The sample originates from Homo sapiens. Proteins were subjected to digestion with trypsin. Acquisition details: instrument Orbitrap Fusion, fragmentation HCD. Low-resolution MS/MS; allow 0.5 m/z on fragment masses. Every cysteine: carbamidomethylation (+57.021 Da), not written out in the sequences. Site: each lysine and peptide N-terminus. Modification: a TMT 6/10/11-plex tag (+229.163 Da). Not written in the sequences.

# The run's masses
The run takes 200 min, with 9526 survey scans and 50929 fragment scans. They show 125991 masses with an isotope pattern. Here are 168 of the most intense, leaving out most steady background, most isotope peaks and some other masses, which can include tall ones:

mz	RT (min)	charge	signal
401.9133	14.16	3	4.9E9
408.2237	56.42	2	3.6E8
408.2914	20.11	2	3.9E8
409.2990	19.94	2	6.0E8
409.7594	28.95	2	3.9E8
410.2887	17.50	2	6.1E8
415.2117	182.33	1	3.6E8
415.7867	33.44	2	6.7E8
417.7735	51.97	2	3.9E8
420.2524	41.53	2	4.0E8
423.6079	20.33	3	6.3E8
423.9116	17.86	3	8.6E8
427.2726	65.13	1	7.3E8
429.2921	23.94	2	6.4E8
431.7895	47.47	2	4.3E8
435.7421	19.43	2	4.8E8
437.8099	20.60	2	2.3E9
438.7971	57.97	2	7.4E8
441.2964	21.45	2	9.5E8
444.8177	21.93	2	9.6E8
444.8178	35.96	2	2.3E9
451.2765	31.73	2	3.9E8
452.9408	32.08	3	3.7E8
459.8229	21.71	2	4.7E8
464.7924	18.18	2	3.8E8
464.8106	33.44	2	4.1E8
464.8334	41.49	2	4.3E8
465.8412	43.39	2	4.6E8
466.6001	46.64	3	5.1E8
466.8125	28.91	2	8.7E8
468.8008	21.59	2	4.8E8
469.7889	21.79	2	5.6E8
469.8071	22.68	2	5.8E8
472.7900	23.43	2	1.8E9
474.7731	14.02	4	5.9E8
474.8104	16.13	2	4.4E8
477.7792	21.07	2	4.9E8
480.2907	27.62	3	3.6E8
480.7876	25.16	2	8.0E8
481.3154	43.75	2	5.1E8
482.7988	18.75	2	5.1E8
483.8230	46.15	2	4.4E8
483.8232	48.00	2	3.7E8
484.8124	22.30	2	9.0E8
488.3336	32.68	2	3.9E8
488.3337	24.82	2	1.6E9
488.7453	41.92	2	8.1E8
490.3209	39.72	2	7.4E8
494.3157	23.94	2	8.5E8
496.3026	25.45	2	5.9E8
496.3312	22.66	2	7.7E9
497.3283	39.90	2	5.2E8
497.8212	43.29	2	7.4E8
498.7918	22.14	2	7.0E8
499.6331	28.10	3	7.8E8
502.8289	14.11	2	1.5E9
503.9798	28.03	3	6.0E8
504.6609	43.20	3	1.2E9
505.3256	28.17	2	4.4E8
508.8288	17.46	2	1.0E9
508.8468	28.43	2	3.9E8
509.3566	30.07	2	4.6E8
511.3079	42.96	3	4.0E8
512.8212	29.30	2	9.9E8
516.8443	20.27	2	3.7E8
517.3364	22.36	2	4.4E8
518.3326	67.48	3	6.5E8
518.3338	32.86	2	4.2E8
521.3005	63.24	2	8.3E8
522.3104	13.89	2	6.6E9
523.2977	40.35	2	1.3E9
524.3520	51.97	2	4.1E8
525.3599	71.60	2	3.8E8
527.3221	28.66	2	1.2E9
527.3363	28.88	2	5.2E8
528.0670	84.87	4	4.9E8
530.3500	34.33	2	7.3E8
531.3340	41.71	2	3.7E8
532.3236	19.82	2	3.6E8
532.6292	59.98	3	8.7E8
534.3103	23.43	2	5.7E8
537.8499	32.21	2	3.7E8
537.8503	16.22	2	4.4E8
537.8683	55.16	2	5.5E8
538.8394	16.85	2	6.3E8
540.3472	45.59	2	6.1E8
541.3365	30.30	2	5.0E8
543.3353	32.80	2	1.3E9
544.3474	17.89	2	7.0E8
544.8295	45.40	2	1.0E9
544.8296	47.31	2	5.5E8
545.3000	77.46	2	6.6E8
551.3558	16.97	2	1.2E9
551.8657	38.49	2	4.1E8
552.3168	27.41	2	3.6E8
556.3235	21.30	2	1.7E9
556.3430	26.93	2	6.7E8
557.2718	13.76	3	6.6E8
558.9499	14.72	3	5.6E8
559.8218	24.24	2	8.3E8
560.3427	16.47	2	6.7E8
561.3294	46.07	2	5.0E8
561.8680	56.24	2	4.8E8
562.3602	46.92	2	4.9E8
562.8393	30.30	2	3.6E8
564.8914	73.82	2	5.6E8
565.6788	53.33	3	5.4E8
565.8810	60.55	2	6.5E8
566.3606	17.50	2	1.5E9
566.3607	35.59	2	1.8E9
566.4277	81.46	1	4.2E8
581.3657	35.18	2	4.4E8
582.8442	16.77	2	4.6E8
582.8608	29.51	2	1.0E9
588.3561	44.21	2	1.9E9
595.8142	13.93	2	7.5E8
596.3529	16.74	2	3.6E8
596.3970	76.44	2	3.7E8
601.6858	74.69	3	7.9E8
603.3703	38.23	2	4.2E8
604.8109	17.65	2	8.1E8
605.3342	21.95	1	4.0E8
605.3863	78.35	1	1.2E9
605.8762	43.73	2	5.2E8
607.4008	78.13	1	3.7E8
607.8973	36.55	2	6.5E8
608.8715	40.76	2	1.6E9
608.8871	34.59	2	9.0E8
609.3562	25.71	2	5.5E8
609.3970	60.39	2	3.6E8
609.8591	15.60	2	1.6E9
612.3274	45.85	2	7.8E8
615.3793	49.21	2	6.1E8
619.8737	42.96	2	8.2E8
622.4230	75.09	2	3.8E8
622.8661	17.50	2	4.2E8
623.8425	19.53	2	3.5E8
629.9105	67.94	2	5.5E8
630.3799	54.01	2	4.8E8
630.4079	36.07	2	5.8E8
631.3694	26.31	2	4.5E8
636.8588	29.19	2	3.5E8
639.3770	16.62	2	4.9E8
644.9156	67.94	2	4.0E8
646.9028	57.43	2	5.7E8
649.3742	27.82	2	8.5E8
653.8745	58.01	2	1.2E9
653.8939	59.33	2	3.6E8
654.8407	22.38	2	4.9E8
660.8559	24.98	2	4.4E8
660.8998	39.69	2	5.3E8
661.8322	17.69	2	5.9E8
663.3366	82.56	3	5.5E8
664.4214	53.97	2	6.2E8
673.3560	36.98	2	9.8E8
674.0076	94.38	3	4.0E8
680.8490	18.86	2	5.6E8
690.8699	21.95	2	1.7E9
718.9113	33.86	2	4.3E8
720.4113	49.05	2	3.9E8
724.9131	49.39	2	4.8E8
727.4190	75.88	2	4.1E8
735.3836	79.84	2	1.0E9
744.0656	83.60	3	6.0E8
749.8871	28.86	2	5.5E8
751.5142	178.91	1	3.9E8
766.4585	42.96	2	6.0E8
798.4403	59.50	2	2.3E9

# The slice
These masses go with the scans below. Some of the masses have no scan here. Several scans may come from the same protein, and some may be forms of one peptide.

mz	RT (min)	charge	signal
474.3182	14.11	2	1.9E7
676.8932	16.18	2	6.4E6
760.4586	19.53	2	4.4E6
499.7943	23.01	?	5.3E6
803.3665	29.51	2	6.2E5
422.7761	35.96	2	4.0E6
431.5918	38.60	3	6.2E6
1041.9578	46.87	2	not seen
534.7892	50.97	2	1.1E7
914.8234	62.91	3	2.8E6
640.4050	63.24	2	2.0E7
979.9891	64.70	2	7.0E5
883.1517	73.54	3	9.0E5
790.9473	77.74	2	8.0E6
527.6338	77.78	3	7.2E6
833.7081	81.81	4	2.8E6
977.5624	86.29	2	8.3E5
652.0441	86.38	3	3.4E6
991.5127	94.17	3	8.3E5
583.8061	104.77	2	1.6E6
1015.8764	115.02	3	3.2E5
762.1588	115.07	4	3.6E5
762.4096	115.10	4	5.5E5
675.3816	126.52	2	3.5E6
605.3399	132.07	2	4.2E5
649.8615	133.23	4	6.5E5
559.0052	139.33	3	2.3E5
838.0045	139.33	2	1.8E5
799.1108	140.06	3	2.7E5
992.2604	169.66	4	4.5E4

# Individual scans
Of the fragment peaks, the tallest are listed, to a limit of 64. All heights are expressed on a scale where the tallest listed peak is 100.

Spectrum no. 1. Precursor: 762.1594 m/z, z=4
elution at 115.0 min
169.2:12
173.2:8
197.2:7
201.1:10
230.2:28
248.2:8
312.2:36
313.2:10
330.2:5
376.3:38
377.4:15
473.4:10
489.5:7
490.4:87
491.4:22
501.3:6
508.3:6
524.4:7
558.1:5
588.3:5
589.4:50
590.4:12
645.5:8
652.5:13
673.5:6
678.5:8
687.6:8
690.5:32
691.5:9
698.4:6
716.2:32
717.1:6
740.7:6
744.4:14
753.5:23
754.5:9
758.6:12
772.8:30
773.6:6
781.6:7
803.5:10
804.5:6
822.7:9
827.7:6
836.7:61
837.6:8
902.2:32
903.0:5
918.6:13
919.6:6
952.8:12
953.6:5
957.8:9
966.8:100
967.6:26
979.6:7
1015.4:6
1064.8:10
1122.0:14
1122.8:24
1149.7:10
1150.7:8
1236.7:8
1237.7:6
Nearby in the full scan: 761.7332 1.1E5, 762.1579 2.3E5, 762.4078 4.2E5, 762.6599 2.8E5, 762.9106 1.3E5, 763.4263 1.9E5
Potential peptides: {"FFQTPEGLSHGIQMEPVDLTVNK": "99%"}
Fragment matches:
376.3,y1
473.4,y2-NH3
490.4,y2
491.4,y2 isotope
524.4,b2
558.1,y8^2
589.4,y3
590.4,y3 isotope
652.5,b3
673.5,y4-NH3
687.6,b10^2
690.5,y4
691.5,y4 isotope
716.2,b11^2
753.5,b4
754.5,b4 isotope
772.8,b12^2
803.5,y5
804.5,y5 isotope
827.7,b13-H2O^2
836.7,b13^2
902.2,b14^2
918.6,y6
919.6,y6 isotope
957.8,b15-H2O^2
966.8,b15^2
979.6,b6
1015.4,b16^2
1064.8,b17^2
1122.0,b18^2
1149.7,b8
1150.7,b8 isotope
1236.7,b9
1237.7,b9 isotope

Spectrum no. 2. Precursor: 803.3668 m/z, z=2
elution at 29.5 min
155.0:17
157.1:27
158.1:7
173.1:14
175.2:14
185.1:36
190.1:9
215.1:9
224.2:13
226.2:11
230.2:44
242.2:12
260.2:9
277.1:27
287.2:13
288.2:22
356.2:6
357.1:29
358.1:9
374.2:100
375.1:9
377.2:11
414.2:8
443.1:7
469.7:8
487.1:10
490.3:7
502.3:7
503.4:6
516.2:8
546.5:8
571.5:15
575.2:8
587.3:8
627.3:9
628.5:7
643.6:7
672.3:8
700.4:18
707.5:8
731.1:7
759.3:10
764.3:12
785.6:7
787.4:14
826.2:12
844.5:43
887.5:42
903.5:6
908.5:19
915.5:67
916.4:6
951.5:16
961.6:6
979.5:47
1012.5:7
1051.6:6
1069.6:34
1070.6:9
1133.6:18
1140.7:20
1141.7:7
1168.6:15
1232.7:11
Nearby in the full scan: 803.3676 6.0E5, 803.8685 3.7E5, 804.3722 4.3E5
Potential peptides: {"M(+15.99)EEESGAPGVPSGN": "99%"}
Fragment matches:
173.1,y2-NH3
190.1,y2
260.2,y3-NH3
277.1,y3
356.2,y4-H2O
374.2,y4
375.1,y4 isotope
377.2,b1
627.3,y7
764.3,b4
908.5,b6
951.5,a7
961.6,b7-H2O
979.5,b7
1133.6,b9
1232.7,b10

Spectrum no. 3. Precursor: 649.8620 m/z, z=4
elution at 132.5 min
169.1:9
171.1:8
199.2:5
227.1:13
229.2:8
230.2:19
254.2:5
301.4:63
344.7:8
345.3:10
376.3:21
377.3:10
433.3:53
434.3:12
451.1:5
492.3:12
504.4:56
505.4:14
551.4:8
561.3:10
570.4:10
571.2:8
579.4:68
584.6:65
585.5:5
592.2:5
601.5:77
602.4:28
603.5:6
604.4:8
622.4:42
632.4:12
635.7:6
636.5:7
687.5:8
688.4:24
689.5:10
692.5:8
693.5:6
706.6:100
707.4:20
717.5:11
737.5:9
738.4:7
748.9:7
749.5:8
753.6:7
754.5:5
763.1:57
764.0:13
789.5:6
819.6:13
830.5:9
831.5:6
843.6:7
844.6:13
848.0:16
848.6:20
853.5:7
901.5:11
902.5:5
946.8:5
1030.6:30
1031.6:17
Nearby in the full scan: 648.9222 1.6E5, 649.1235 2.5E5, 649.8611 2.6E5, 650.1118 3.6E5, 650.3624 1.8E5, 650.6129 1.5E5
Potential peptides: {"DEGWLAEHMLILGITSPAGK": "99%"}
Fragment matches:
301.4,y4^2
345.3,b1
376.3,y1
433.3,y2
434.3,y2 isotope
504.4,y3
505.4,y3 isotope
584.6,b8^2 or y10-H2O^2
601.5,y4
602.4,y4 isotope
688.4,y5
689.5,y5 isotope
706.6,b10^2
717.5,b4
763.1,b11^2
789.5,y6
819.6,b12^2
830.5,b5
831.5,b5 isotope
848.0,b13^2
901.5,b6
1030.6,b7
1031.6,b7 isotope

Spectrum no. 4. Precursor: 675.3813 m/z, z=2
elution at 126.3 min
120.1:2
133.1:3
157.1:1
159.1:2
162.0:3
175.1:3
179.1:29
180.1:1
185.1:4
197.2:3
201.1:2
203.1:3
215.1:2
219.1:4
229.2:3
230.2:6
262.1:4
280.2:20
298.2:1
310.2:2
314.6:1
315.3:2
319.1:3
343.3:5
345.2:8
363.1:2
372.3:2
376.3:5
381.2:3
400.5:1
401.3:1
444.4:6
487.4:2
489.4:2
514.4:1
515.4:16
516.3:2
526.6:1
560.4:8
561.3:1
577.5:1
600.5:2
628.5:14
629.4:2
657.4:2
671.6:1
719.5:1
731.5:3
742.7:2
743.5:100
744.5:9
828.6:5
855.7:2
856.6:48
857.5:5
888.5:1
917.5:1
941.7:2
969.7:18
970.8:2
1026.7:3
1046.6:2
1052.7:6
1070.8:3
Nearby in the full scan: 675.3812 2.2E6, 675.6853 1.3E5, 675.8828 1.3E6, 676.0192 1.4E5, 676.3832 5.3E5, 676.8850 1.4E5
Potential peptides: {"LTAIDILTTC": "99%"}
Fragment matches:
179.1,y1
262.1,y2-H2O
280.2,y2
315.3,a1
343.3,b1
363.1,y3-H2O
381.2,y3
444.4,b2
515.4,b3
516.3,b3 isotope
628.5,b4
629.4,b4 isotope
743.5,b5
744.5,b5 isotope
828.6,a6
856.6,b6
857.5,b6 isotope
941.7,a7
969.7,b7
970.8,b7 isotope
1052.7,b8-H2O
1070.8,b8

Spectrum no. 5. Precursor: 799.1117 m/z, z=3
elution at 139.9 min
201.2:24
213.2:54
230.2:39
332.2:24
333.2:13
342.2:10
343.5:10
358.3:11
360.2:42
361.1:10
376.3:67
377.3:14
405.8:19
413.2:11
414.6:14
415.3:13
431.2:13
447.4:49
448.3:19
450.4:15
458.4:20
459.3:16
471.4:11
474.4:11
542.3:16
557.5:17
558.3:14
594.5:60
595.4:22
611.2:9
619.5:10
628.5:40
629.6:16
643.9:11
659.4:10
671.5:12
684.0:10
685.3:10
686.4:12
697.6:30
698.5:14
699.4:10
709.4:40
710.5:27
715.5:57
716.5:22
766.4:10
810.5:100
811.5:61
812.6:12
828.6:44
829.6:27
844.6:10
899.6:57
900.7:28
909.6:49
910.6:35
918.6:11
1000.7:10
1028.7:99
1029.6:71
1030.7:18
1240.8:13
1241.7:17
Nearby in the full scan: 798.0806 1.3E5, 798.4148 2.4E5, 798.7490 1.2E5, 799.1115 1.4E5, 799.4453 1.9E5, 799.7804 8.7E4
Potential peptides: {"S(+27.99)LVASLAEPDFVVTDFAK": "85%"}
Fragment matches:
358.3,y1-H2O or b5^2
376.3,y1
377.3,y1 isotope
447.4,y2
448.3,y2 isotope
458.4,b2
557.5,b3
594.5,y3
595.4,y3 isotope
628.5,b4
629.6,b4 isotope
697.6,b5-H2O
698.5,b5-H2O isotope
709.4,y4
715.5,b5
716.5,b5 isotope
810.5,y5
811.5,y5 isotope
828.6,b6
829.6,b6 isotope
899.6,b7
900.7,b7 isotope
909.6,y6
910.6,y6 isotope
1000.7,a8
1028.7,b8
1029.6,b8 isotope
1240.8,b10

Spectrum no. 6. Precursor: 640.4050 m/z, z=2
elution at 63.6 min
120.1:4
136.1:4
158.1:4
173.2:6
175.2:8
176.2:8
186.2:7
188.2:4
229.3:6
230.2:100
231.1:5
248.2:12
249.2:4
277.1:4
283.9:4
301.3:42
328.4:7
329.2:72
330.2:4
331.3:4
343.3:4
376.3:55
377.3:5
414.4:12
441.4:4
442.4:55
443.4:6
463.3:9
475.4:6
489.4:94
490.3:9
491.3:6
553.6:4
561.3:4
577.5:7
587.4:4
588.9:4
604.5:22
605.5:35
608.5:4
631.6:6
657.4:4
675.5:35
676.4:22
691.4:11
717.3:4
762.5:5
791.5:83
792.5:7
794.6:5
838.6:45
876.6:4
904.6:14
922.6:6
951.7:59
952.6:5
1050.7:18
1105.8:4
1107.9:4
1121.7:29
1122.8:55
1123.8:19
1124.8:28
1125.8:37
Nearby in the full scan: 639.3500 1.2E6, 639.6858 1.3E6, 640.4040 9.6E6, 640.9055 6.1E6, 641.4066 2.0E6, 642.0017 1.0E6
Potential peptides: {"VLYADIK": "99%"}
Fragment matches:
136.1,imm(Y)
301.3,a1
329.2,b1
376.3,y1
377.3,y1 isotope
414.4,a2
442.4,b2
443.4,b2 isotope
489.4,y2
490.3,y2 isotope
577.5,a3
604.5,y3
605.5,b3
631.6,parent-H2O^2
657.4,y4-H2O
675.5,y4
791.5,b5
792.5,b5 isotope
838.6,y5
876.6,a6
904.6,b6
951.7,y6
952.6,y6 isotope

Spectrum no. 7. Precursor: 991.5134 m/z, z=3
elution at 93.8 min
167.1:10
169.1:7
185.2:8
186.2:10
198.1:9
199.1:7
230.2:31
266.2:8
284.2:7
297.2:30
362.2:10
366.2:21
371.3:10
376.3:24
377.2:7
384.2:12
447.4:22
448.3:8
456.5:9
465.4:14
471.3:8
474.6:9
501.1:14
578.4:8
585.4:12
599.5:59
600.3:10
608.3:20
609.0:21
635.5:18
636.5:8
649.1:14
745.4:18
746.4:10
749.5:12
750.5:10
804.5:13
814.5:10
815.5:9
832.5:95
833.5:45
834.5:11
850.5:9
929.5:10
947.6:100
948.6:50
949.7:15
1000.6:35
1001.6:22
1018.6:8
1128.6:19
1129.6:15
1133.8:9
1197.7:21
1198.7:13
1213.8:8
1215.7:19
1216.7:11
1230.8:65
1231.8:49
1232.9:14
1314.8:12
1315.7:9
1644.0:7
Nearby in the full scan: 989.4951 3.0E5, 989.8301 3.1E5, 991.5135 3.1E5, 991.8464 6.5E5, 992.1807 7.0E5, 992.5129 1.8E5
Potential peptides: {"PGSNCSPAQSVLSEVPSVPTNGMAK": "99%"}
Fragment matches:
376.3,y1
377.2,y1 isotope
384.2,b2
447.4,y2
448.3,y2 isotope
465.4,b7^2 or y7-H2O^2
471.3,b3
474.6,y7^2
578.4,y3
585.4,b4
608.3,b10^2
635.5,y4
636.5,y4 isotope
745.4,b5
746.4,b5 isotope
749.5,y5
804.5,a6
814.5,b6-H2O
832.5,b6
833.5,b6 isotope
850.5,y6
929.5,b7
947.6,y7
948.6,y7 isotope
1000.6,b8
1001.6,b8 isotope
1128.6,b9
1129.6,b9 isotope
1133.8,y9
1197.7,b10-H2O
1198.7,b10-H2O isotope
1213.8,y10-NH3
1215.7,b10
1216.7,b10 isotope
1230.8,y10
1231.8,y10 isotope
1314.8,b11 or y24-H2O^2
1644.0,b14

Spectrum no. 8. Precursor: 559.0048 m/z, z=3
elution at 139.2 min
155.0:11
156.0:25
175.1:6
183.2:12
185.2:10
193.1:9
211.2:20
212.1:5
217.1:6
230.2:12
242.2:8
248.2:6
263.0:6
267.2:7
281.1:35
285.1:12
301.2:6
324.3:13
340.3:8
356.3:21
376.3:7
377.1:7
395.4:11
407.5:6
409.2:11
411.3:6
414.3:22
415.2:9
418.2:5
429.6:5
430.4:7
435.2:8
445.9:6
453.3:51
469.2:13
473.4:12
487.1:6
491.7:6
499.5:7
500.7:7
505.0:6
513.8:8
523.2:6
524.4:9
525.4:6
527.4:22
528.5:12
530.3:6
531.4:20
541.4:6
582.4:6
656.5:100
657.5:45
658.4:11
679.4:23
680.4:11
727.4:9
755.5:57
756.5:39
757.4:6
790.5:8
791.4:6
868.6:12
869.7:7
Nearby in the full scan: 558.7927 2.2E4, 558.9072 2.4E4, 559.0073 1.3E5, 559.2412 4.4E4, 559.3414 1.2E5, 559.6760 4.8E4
Potential peptides: {"ALIEVLQPLIAEH": "99%"}
Fragment matches:
156.0,y1
267.2,y2-H2O
285.1,y2
301.2,b1
340.3,y6^2
356.3,y3
395.4,y7-H2O^2
414.3,b2
469.2,y4
499.5,a3
527.4,b3
582.4,y5
656.5,b4
657.5,b4 isotope
679.4,y6
680.4,y6 isotope
755.5,b5
790.5,y7-NH3
868.6,b6
869.7,b6 isotope

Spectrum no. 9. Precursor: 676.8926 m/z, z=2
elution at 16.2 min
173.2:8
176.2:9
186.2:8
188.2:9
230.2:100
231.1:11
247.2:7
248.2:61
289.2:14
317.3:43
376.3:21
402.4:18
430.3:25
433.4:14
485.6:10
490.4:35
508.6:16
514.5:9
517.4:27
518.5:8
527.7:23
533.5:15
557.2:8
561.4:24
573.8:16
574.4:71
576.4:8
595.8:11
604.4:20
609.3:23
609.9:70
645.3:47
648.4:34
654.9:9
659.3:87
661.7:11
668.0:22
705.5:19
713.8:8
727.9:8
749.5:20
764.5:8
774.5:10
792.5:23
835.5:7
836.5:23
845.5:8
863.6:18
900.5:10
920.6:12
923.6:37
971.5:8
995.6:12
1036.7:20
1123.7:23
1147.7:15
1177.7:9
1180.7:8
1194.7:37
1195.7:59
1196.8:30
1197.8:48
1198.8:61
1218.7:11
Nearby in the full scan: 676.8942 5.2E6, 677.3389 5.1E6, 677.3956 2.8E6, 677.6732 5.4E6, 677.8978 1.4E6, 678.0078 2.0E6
Potential peptides: {"SLSSTSAGGK": "99%"}
Fragment matches:
289.2,a1
317.3,b1
376.3,y1
402.4,a2
430.3,b2
433.4,y2
490.4,y3
517.4,b3
518.5,b3 isotope
561.4,y4
576.4,a4
604.4,b4
648.4,y5
668.0,parent-H2O^2
705.5,b5
749.5,y6
764.5,a6
774.5,b6-H2O
792.5,b6
835.5,a7
836.5,y7
845.5,b7-H2O
863.6,b7
920.6,b8
923.6,y8
1036.7,y9

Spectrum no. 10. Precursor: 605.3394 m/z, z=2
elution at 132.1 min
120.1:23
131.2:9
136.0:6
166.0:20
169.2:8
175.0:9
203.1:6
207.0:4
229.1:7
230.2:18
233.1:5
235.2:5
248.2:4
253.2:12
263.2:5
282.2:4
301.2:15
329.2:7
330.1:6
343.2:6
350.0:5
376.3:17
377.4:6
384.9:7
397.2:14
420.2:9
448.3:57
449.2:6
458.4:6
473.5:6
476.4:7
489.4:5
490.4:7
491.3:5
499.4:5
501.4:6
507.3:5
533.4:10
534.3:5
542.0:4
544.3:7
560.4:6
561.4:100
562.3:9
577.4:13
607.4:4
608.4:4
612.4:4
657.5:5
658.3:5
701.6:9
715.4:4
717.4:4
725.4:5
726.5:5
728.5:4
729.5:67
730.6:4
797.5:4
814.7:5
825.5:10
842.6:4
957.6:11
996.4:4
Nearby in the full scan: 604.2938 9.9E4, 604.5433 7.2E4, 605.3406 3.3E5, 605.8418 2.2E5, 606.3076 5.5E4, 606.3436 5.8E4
Potential peptides: {"AFIPAIDSF": "99%"}
Fragment matches:
120.1,imm(F)
166.0,y1
235.2,y2-H2O
253.2,y2
301.2,b1
420.2,a2
448.3,b2
449.2,b2 isotope
533.4,a3
561.4,b3
562.3,b3 isotope
701.6,a5
729.5,b5
730.6,b5 isotope
842.6,b6
957.6,b7

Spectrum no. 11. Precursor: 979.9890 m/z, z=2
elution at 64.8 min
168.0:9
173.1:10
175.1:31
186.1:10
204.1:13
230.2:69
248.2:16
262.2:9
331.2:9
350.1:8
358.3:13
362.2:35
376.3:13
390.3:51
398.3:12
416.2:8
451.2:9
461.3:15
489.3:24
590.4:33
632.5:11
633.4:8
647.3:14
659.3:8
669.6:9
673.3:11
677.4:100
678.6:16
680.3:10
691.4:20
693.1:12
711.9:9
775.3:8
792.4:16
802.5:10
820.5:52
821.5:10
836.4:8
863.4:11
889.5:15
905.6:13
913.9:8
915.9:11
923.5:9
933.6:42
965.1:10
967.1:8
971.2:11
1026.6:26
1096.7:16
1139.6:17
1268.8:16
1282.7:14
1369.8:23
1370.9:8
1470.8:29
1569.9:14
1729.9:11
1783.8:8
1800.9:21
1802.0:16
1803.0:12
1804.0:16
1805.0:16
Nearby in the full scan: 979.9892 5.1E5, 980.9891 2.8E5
Potential peptides: {"CVTTELYADSSQLSR": "99%"}
Fragment matches:
175.1,y1
262.2,y2
358.3,y3-NH3
362.2,a1
390.3,b1
461.3,a2
489.3,b2
590.4,y5 or b3
677.4,y6
678.6,y6 isotope
691.4,b4
792.4,y7
802.5,b5-H2O
820.5,b5
821.5,b5 isotope
863.4,y8
905.6,a6
933.6,b6
971.2,parent-H2O^2
1026.6,y9
1096.7,b7
1139.6,y10
1268.8,y11
1282.7,b9
1369.8,y12 or b10
1470.8,y13
1569.9,y14

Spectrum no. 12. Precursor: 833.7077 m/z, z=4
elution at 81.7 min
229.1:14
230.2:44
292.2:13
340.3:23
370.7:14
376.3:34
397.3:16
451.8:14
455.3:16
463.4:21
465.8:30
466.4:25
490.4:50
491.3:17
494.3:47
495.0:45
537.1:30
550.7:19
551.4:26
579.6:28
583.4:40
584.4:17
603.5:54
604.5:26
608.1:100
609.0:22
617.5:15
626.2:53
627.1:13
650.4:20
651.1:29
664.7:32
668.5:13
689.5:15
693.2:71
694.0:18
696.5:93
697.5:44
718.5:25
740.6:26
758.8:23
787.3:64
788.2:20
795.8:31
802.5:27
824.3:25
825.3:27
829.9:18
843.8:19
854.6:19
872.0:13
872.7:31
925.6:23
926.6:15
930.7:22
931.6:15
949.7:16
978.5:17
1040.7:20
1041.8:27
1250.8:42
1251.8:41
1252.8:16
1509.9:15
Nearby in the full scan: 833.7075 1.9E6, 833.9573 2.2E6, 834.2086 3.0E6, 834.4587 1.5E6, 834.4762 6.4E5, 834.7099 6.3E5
Potential peptides: {"PQQLPHGLGGIGMGLGPGGQPIDANHLNK": "99%"}
Fragment matches:
376.3,y1
397.3,b5^2
455.3,b2
463.4,y6^2
465.8,b6^2
490.4,y2
491.3,y2 isotope
494.3,b7^2
579.6,b9^2
583.4,b3
584.4,b3 isotope
603.5,y3
604.5,y3 isotope
608.1,b10^2
626.2,y9^2
650.4,y17^3
664.7,b11^2
668.5,a4
693.2,b12^2
696.5,b4
697.5,b4 isotope
718.5,y11^2
740.6,y4
758.8,b13^2
787.3,b14^2
795.8,y13^2 or y23-H2O^3
824.3,y14^2
843.8,b15^2
854.6,y5
925.6,y6
926.6,y6 isotope
930.7,b6
931.6,b6 isotope
1040.7,y7
1041.8,b20^2
1250.8,y9
1251.8,y9 isotope

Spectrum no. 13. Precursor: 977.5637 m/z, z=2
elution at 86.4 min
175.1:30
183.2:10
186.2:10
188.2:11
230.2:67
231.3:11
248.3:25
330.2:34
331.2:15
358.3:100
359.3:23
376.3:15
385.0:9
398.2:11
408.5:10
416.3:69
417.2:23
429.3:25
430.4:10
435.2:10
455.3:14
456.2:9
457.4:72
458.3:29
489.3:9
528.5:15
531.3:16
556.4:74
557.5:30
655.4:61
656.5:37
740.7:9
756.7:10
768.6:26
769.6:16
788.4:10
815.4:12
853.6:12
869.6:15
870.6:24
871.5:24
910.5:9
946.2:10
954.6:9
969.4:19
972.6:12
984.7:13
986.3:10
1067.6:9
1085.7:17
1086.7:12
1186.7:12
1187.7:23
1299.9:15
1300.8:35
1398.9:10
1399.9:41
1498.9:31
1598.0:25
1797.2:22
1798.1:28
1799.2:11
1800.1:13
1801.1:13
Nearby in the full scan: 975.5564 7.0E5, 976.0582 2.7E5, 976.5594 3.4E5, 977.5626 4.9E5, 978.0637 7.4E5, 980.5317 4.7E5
Potential peptides: {"QVVVLTNTPLEDQLR": "99%"}
Fragment matches:
175.1,y1
330.2,a1
358.3,b1
359.3,b1 isotope
398.2,y3-H2O
416.3,y3
417.2,y3 isotope
429.3,a2
457.4,b2
458.3,b2 isotope
528.5,a3
531.3,y4
556.4,b3
557.5,b3 isotope
655.4,b4
740.7,a5 or y13-H2O^2
768.6,b5
769.6,b5 isotope
853.6,y7-NH3
869.6,b6
870.6,y7
954.6,y8-NH3
1067.6,y9-H2O or b8-NH3
1085.7,y9
1086.7,y9 isotope
1186.7,y10
1299.9,y11
1398.9,y12

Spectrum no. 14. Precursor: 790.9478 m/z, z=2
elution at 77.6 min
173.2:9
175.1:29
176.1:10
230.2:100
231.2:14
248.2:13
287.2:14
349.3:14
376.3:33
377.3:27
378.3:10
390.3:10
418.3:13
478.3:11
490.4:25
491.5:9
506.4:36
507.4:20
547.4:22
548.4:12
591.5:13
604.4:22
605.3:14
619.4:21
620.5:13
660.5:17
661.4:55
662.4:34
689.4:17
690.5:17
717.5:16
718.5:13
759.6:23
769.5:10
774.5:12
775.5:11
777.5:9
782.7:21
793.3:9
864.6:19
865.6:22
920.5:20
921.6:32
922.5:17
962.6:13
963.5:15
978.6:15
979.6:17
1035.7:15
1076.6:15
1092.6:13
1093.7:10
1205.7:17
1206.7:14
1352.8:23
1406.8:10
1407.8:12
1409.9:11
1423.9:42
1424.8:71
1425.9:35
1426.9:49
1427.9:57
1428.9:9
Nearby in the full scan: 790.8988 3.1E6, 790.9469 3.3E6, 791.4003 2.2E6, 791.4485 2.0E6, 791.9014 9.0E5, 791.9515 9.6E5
Potential peptides: {"GMEGIGFGINK": "99%"}
Fragment matches:
287.2,b1
376.3,y1
390.3,a2
418.3,b2
490.4,y2
491.5,y2 isotope
547.4,b3
604.4,b4
660.5,y4
689.4,a5
717.5,b5
774.5,b6
864.6,y6
921.6,b7
922.5,b7 isotope
978.6,b8
1205.7,b10
1206.7,b10 isotope

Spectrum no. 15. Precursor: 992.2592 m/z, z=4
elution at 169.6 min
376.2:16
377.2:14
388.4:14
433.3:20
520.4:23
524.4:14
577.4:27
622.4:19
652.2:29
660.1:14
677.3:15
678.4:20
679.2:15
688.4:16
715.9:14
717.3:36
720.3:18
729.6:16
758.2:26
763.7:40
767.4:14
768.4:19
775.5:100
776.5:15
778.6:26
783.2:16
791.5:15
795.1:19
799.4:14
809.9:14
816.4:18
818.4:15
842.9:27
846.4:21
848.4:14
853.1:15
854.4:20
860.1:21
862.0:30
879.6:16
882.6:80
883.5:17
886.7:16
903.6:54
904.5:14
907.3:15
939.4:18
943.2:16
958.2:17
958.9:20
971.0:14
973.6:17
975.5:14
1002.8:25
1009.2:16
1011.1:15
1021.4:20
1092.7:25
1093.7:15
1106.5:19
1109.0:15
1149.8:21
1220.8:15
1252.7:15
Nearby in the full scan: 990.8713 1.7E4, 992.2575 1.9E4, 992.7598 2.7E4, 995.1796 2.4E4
Potential peptides: {"FPFFNPIQTQVFNTVYNSDDNVFVGAPTGSGK": "90%"}
Fragment matches:
376.2,y1
388.4,y6^2
433.3,y2
520.4,y3
577.4,y4
678.4,y5
768.4,b4
775.5,y6
776.5,y6 isotope
846.4,y7
882.6,b5
883.5,b5 isotope
903.6,y8
904.5,y8 isotope
1002.8,y9
1092.7,b7
1093.7,b7 isotope
1149.8,y10
1220.8,b8

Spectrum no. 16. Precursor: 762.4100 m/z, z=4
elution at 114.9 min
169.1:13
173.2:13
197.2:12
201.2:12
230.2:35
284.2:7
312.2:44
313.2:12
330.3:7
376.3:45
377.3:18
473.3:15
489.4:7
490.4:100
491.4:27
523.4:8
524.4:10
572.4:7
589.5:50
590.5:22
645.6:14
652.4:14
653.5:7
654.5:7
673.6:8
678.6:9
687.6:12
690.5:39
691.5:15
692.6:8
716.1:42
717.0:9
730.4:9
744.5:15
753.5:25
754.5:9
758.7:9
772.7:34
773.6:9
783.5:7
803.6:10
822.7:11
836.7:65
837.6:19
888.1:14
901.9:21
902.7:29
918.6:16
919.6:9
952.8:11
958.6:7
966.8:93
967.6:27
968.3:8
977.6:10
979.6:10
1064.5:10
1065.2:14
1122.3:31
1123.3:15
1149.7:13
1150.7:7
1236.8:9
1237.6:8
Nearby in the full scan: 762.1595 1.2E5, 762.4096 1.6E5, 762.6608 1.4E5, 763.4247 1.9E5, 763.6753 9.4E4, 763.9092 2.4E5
Potential peptides: {"FFQTPEGLSHGIQMEPVDLTVNK isolated at M+1": "99%"}
Fragment matches:
376.3,y1
473.3,y2-NH3
490.4,y2
491.4,y2 isotope
524.4,b2
572.4,y3-NH3
589.5,y3
590.5,y3 isotope
652.4,b3
653.5,b3 isotope
687.6,b10^2
690.5,y4
691.5,y4 isotope
716.1,b11^2
753.5,b4
754.5,b4 isotope
772.7,b12^2
803.6,y5
836.7,b13^2
901.9,b14^2
918.6,y6
919.6,y6 isotope
966.8,b15^2
979.6,b6
1064.5,b17^2
1122.3,b18^2
1149.7,b8
1150.7,b8 isotope
1236.8,b9
1237.6,b9 isotope

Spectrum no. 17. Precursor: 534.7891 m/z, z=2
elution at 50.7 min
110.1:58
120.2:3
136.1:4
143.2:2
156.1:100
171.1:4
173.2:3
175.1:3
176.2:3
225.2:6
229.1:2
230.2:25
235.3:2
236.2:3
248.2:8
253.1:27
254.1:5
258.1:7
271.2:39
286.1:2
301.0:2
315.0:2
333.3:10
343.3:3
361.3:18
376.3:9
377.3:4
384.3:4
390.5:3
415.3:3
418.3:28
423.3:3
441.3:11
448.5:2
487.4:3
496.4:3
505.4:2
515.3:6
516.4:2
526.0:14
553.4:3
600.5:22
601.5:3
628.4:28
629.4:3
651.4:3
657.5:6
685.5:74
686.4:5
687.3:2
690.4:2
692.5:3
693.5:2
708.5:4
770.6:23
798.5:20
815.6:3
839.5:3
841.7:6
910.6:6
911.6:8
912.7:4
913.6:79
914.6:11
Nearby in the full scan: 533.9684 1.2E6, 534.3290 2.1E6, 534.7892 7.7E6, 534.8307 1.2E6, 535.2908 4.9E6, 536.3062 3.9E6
Potential peptides: {"MGPLGLDH": "99%"}
Fragment matches:
110.1,imm(H)
156.1,y1
253.1,y2-H2O
271.2,y2
333.3,a1
361.3,b1
384.3,y3
418.3,b2
423.3,y4-H2O
441.3,y4
487.4,a3
515.3,b3
516.4,b3 isotope
526.0,parent-H2O^2
600.5,a4
628.4,b4
629.4,b4 isotope
651.4,y6
685.5,b5
686.4,b5 isotope
690.4,y7-H2O
708.5,y7
770.6,a6
798.5,b6
913.6,b7
914.6,b7 isotope

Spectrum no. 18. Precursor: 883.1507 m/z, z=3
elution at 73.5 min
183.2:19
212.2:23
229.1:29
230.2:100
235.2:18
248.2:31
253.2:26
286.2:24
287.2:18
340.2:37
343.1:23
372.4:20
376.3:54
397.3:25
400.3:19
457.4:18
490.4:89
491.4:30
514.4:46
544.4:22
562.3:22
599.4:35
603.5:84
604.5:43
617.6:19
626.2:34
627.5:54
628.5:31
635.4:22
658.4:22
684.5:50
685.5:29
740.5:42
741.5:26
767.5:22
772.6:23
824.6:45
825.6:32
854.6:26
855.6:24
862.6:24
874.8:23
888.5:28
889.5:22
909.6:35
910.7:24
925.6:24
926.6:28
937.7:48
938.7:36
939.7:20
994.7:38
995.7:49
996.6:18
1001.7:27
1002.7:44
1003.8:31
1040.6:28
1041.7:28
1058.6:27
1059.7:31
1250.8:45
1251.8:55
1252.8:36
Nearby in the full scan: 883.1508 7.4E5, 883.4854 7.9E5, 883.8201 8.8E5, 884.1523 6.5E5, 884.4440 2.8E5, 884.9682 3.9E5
Relative to scan 12, this peptide measures about 684.37 Da lighter. Shared peaks include scan 12's y1, y2, y3, y4, y5, y6, y7 and y9.
Potential peptides: {"GLGGIGM(+15.99)GLGPGGQPIDANHLNK": "99%"}
Fragment matches:
372.4,a2
376.3,y1
400.3,b2
457.4,b3
490.4,y2
491.4,y2 isotope
514.4,b4
603.5,y3
604.5,y3 isotope
627.5,b5
635.4,b13^2
684.5,b6
685.5,b6 isotope
740.5,y4
741.5,y4 isotope
854.6,y5
888.5,b8
925.6,y6
1001.7,b9
1040.6,y7
1058.6,b10
1250.8,y9

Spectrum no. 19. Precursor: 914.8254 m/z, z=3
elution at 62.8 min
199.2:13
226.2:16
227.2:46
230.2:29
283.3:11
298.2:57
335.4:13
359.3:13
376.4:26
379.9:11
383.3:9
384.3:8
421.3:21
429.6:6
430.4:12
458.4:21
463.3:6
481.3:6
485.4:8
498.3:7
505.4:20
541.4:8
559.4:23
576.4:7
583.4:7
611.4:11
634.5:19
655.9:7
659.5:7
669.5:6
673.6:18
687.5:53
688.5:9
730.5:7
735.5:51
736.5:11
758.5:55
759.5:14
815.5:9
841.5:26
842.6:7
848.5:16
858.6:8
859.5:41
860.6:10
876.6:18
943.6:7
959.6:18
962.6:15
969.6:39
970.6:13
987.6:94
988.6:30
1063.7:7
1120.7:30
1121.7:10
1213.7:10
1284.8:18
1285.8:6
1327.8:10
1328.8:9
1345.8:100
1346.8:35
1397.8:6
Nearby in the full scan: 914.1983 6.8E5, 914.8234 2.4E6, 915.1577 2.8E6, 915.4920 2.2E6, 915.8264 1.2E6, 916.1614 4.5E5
Potential peptides: {"EVTQATQPEAIPQGTNITEEK": "99%"}
Fragment matches:
359.3,b1
376.4,y1
379.9,b5^2
430.4,a2
458.4,b2
505.4,y2
541.4,b3-H2O
559.4,b3
634.5,y3
659.5,a4
669.5,b4-H2O
673.6,y10^2
687.5,b4
688.5,b4 isotope
735.5,y4
736.5,y4 isotope
758.5,b5
759.5,b5 isotope
841.5,b6-H2O
848.5,y5
859.5,b6
860.6,b6 isotope
959.6,a7
962.6,y6
969.6,b7-H2O
987.6,b7
988.6,b7 isotope
1063.7,y7
1120.7,y8
1121.7,y8 isotope
1213.7,b9
1284.8,b10
1285.8,b10 isotope
1327.8,y10-H2O
1328.8,y10-H2O isotope
1345.8,y10
1346.8,y10 isotope
1397.8,b11

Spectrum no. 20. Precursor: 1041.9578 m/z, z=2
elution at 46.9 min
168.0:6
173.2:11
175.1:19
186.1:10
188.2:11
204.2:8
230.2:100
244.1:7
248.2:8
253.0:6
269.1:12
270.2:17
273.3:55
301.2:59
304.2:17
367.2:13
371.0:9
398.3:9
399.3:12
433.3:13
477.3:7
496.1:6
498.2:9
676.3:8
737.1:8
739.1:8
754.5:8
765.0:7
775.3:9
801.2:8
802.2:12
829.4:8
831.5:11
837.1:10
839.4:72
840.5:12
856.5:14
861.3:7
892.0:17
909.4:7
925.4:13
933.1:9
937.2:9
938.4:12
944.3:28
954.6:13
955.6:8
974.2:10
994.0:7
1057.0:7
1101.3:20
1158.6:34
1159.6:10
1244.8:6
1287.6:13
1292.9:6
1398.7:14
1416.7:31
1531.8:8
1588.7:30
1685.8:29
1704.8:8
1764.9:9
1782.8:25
Potential peptides: {"APPGDEEGFDYNEEER": "99%"}
Fragment matches:
175.1,y1
273.3,a1
301.2,b1
304.2,y2
398.3,b2
433.3,y3
477.3,b3-H2O
676.3,y5
839.4,y6
840.5,y6 isotope
892.0,y15^2
925.4,b7
954.6,y7
955.6,y7 isotope
1101.3,y8
1158.6,y9
1159.6,y9 isotope
1244.8,b10
1287.6,y10
1398.7,y11-H2O
1416.7,y11
1531.8,y12
1588.7,y13
1685.8,y14
1764.9,y15-H2O
1782.8,y15

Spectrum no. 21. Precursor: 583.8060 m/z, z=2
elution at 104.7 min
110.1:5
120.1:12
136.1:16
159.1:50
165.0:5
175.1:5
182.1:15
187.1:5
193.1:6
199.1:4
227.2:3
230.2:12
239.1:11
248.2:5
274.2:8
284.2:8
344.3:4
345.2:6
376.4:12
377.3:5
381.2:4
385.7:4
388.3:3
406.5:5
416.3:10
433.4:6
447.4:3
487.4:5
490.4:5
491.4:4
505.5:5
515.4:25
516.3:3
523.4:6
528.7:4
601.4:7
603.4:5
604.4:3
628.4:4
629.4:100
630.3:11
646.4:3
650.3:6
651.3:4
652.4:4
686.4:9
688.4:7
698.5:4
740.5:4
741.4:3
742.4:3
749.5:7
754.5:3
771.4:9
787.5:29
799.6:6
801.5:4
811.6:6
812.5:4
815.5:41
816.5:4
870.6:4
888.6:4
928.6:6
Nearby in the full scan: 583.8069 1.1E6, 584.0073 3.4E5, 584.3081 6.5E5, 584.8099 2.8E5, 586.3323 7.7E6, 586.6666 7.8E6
Potential peptides: {"DAVNWLGY": "99%"}
Fragment matches:
136.1,imm(Y)
159.1,imm(W)
182.1,y1
239.1,y2
345.2,b1
388.3,a2
416.3,b2
487.4,a3
515.4,b3
516.3,b3 isotope
629.4,b4
630.3,b4 isotope
652.4,y5
787.5,a5
815.5,b5
816.5,b5 isotope
928.6,b6

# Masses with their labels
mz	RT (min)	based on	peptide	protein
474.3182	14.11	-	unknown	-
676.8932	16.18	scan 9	SLSSTSAGGK	BCOR
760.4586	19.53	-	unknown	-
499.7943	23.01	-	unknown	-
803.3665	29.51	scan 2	M(+15.99)EEESGAPGVPSGN	HNRNPM
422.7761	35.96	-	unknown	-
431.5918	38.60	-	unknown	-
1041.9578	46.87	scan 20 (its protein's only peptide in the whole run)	APPGDEEGFDYNEEER	CBLL1 (rests on one peptide)
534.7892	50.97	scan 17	MGPLGLDH	HNRNPM
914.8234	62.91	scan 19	EVTQATQPEAIPQGTNITEEK	BCOR
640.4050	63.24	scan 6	VLYADIK	HNRNPM
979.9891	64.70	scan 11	CVTTELYADSSQLSR	BCOR
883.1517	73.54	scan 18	GLGGIGM(+15.99)GLGPGGQPIDANHLNK	HNRNPM
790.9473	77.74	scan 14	GMEGIGFGINK	HNRNPM
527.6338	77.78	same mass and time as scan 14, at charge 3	GMEGIGFGINK	HNRNPM
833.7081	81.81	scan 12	PQQLPHGLGGIGMGLGPGGQPIDANHLNK	HNRNPM
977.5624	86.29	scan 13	QVVVLTNTPLEDQLR	UBA1
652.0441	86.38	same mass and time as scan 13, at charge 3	QVVVLTNTPLEDQLR	UBA1
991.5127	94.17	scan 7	PGSNCSPAQSVLSEVPSVPTNGMAK	UBA1
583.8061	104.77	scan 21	DAVNWLGY	SNRNP200
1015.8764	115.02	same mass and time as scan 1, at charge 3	FFQTPEGLSHGIQMEPVDLTVNK	KLF3
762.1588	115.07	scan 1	FFQTPEGLSHGIQMEPVDLTVNK	KLF3
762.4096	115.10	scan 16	FFQTPEGLSHGIQMEPVDLTVNK isolated at M+1	KLF3
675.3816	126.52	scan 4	LTAIDILTTC	SNRNP200
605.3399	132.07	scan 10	AFIPAIDSF	EFTUD2
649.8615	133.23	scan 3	DEGWLAEHMLILGITSPAGK	PCK2
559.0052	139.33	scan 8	ALIEVLQPLIAEH	WARS1
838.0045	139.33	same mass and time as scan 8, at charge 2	ALIEVLQPLIAEH	WARS1
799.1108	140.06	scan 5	S(+27.99)LVASLAEPDFVVTDFAK	UBA1
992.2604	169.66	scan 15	FPFFNPIQTQVFNTVYNSDDNVFVGAPTGSGK	SNRNP200

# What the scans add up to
- Scans 2, 6, 12, 14, 17 and 18: 6 peptides of Heterogeneous nuclear ribonucleoprotein M (HNRNPM, P52272). These scans cover residues 18-31, 294-322, 335-345, 457-464 and 679-685 of its 730 residues.
- Scans 4, 15 and 21: 3 peptides of U5 small nuclear ribonucleoprotein 200 kDa helicase (SNRNP200, O75643). These scans cover residues 915-922, 1325-1356 and 1571-1580 of its 2136 residues.
- Scans 5, 7 and 13: 3 peptides of Ubiquitin-like modifier-activating enzyme 1 (UBA1, P22314). These scans cover residues 19-43, 160-174 and 305-322 of its 1058 residues.
- Scans 9, 11 and 19: 3 peptides of BCL-6 corepressor (BCOR, Q6W2J9). These scans cover residues 979-993, 1236-1256 and 1295-1304 of its 1755 residues.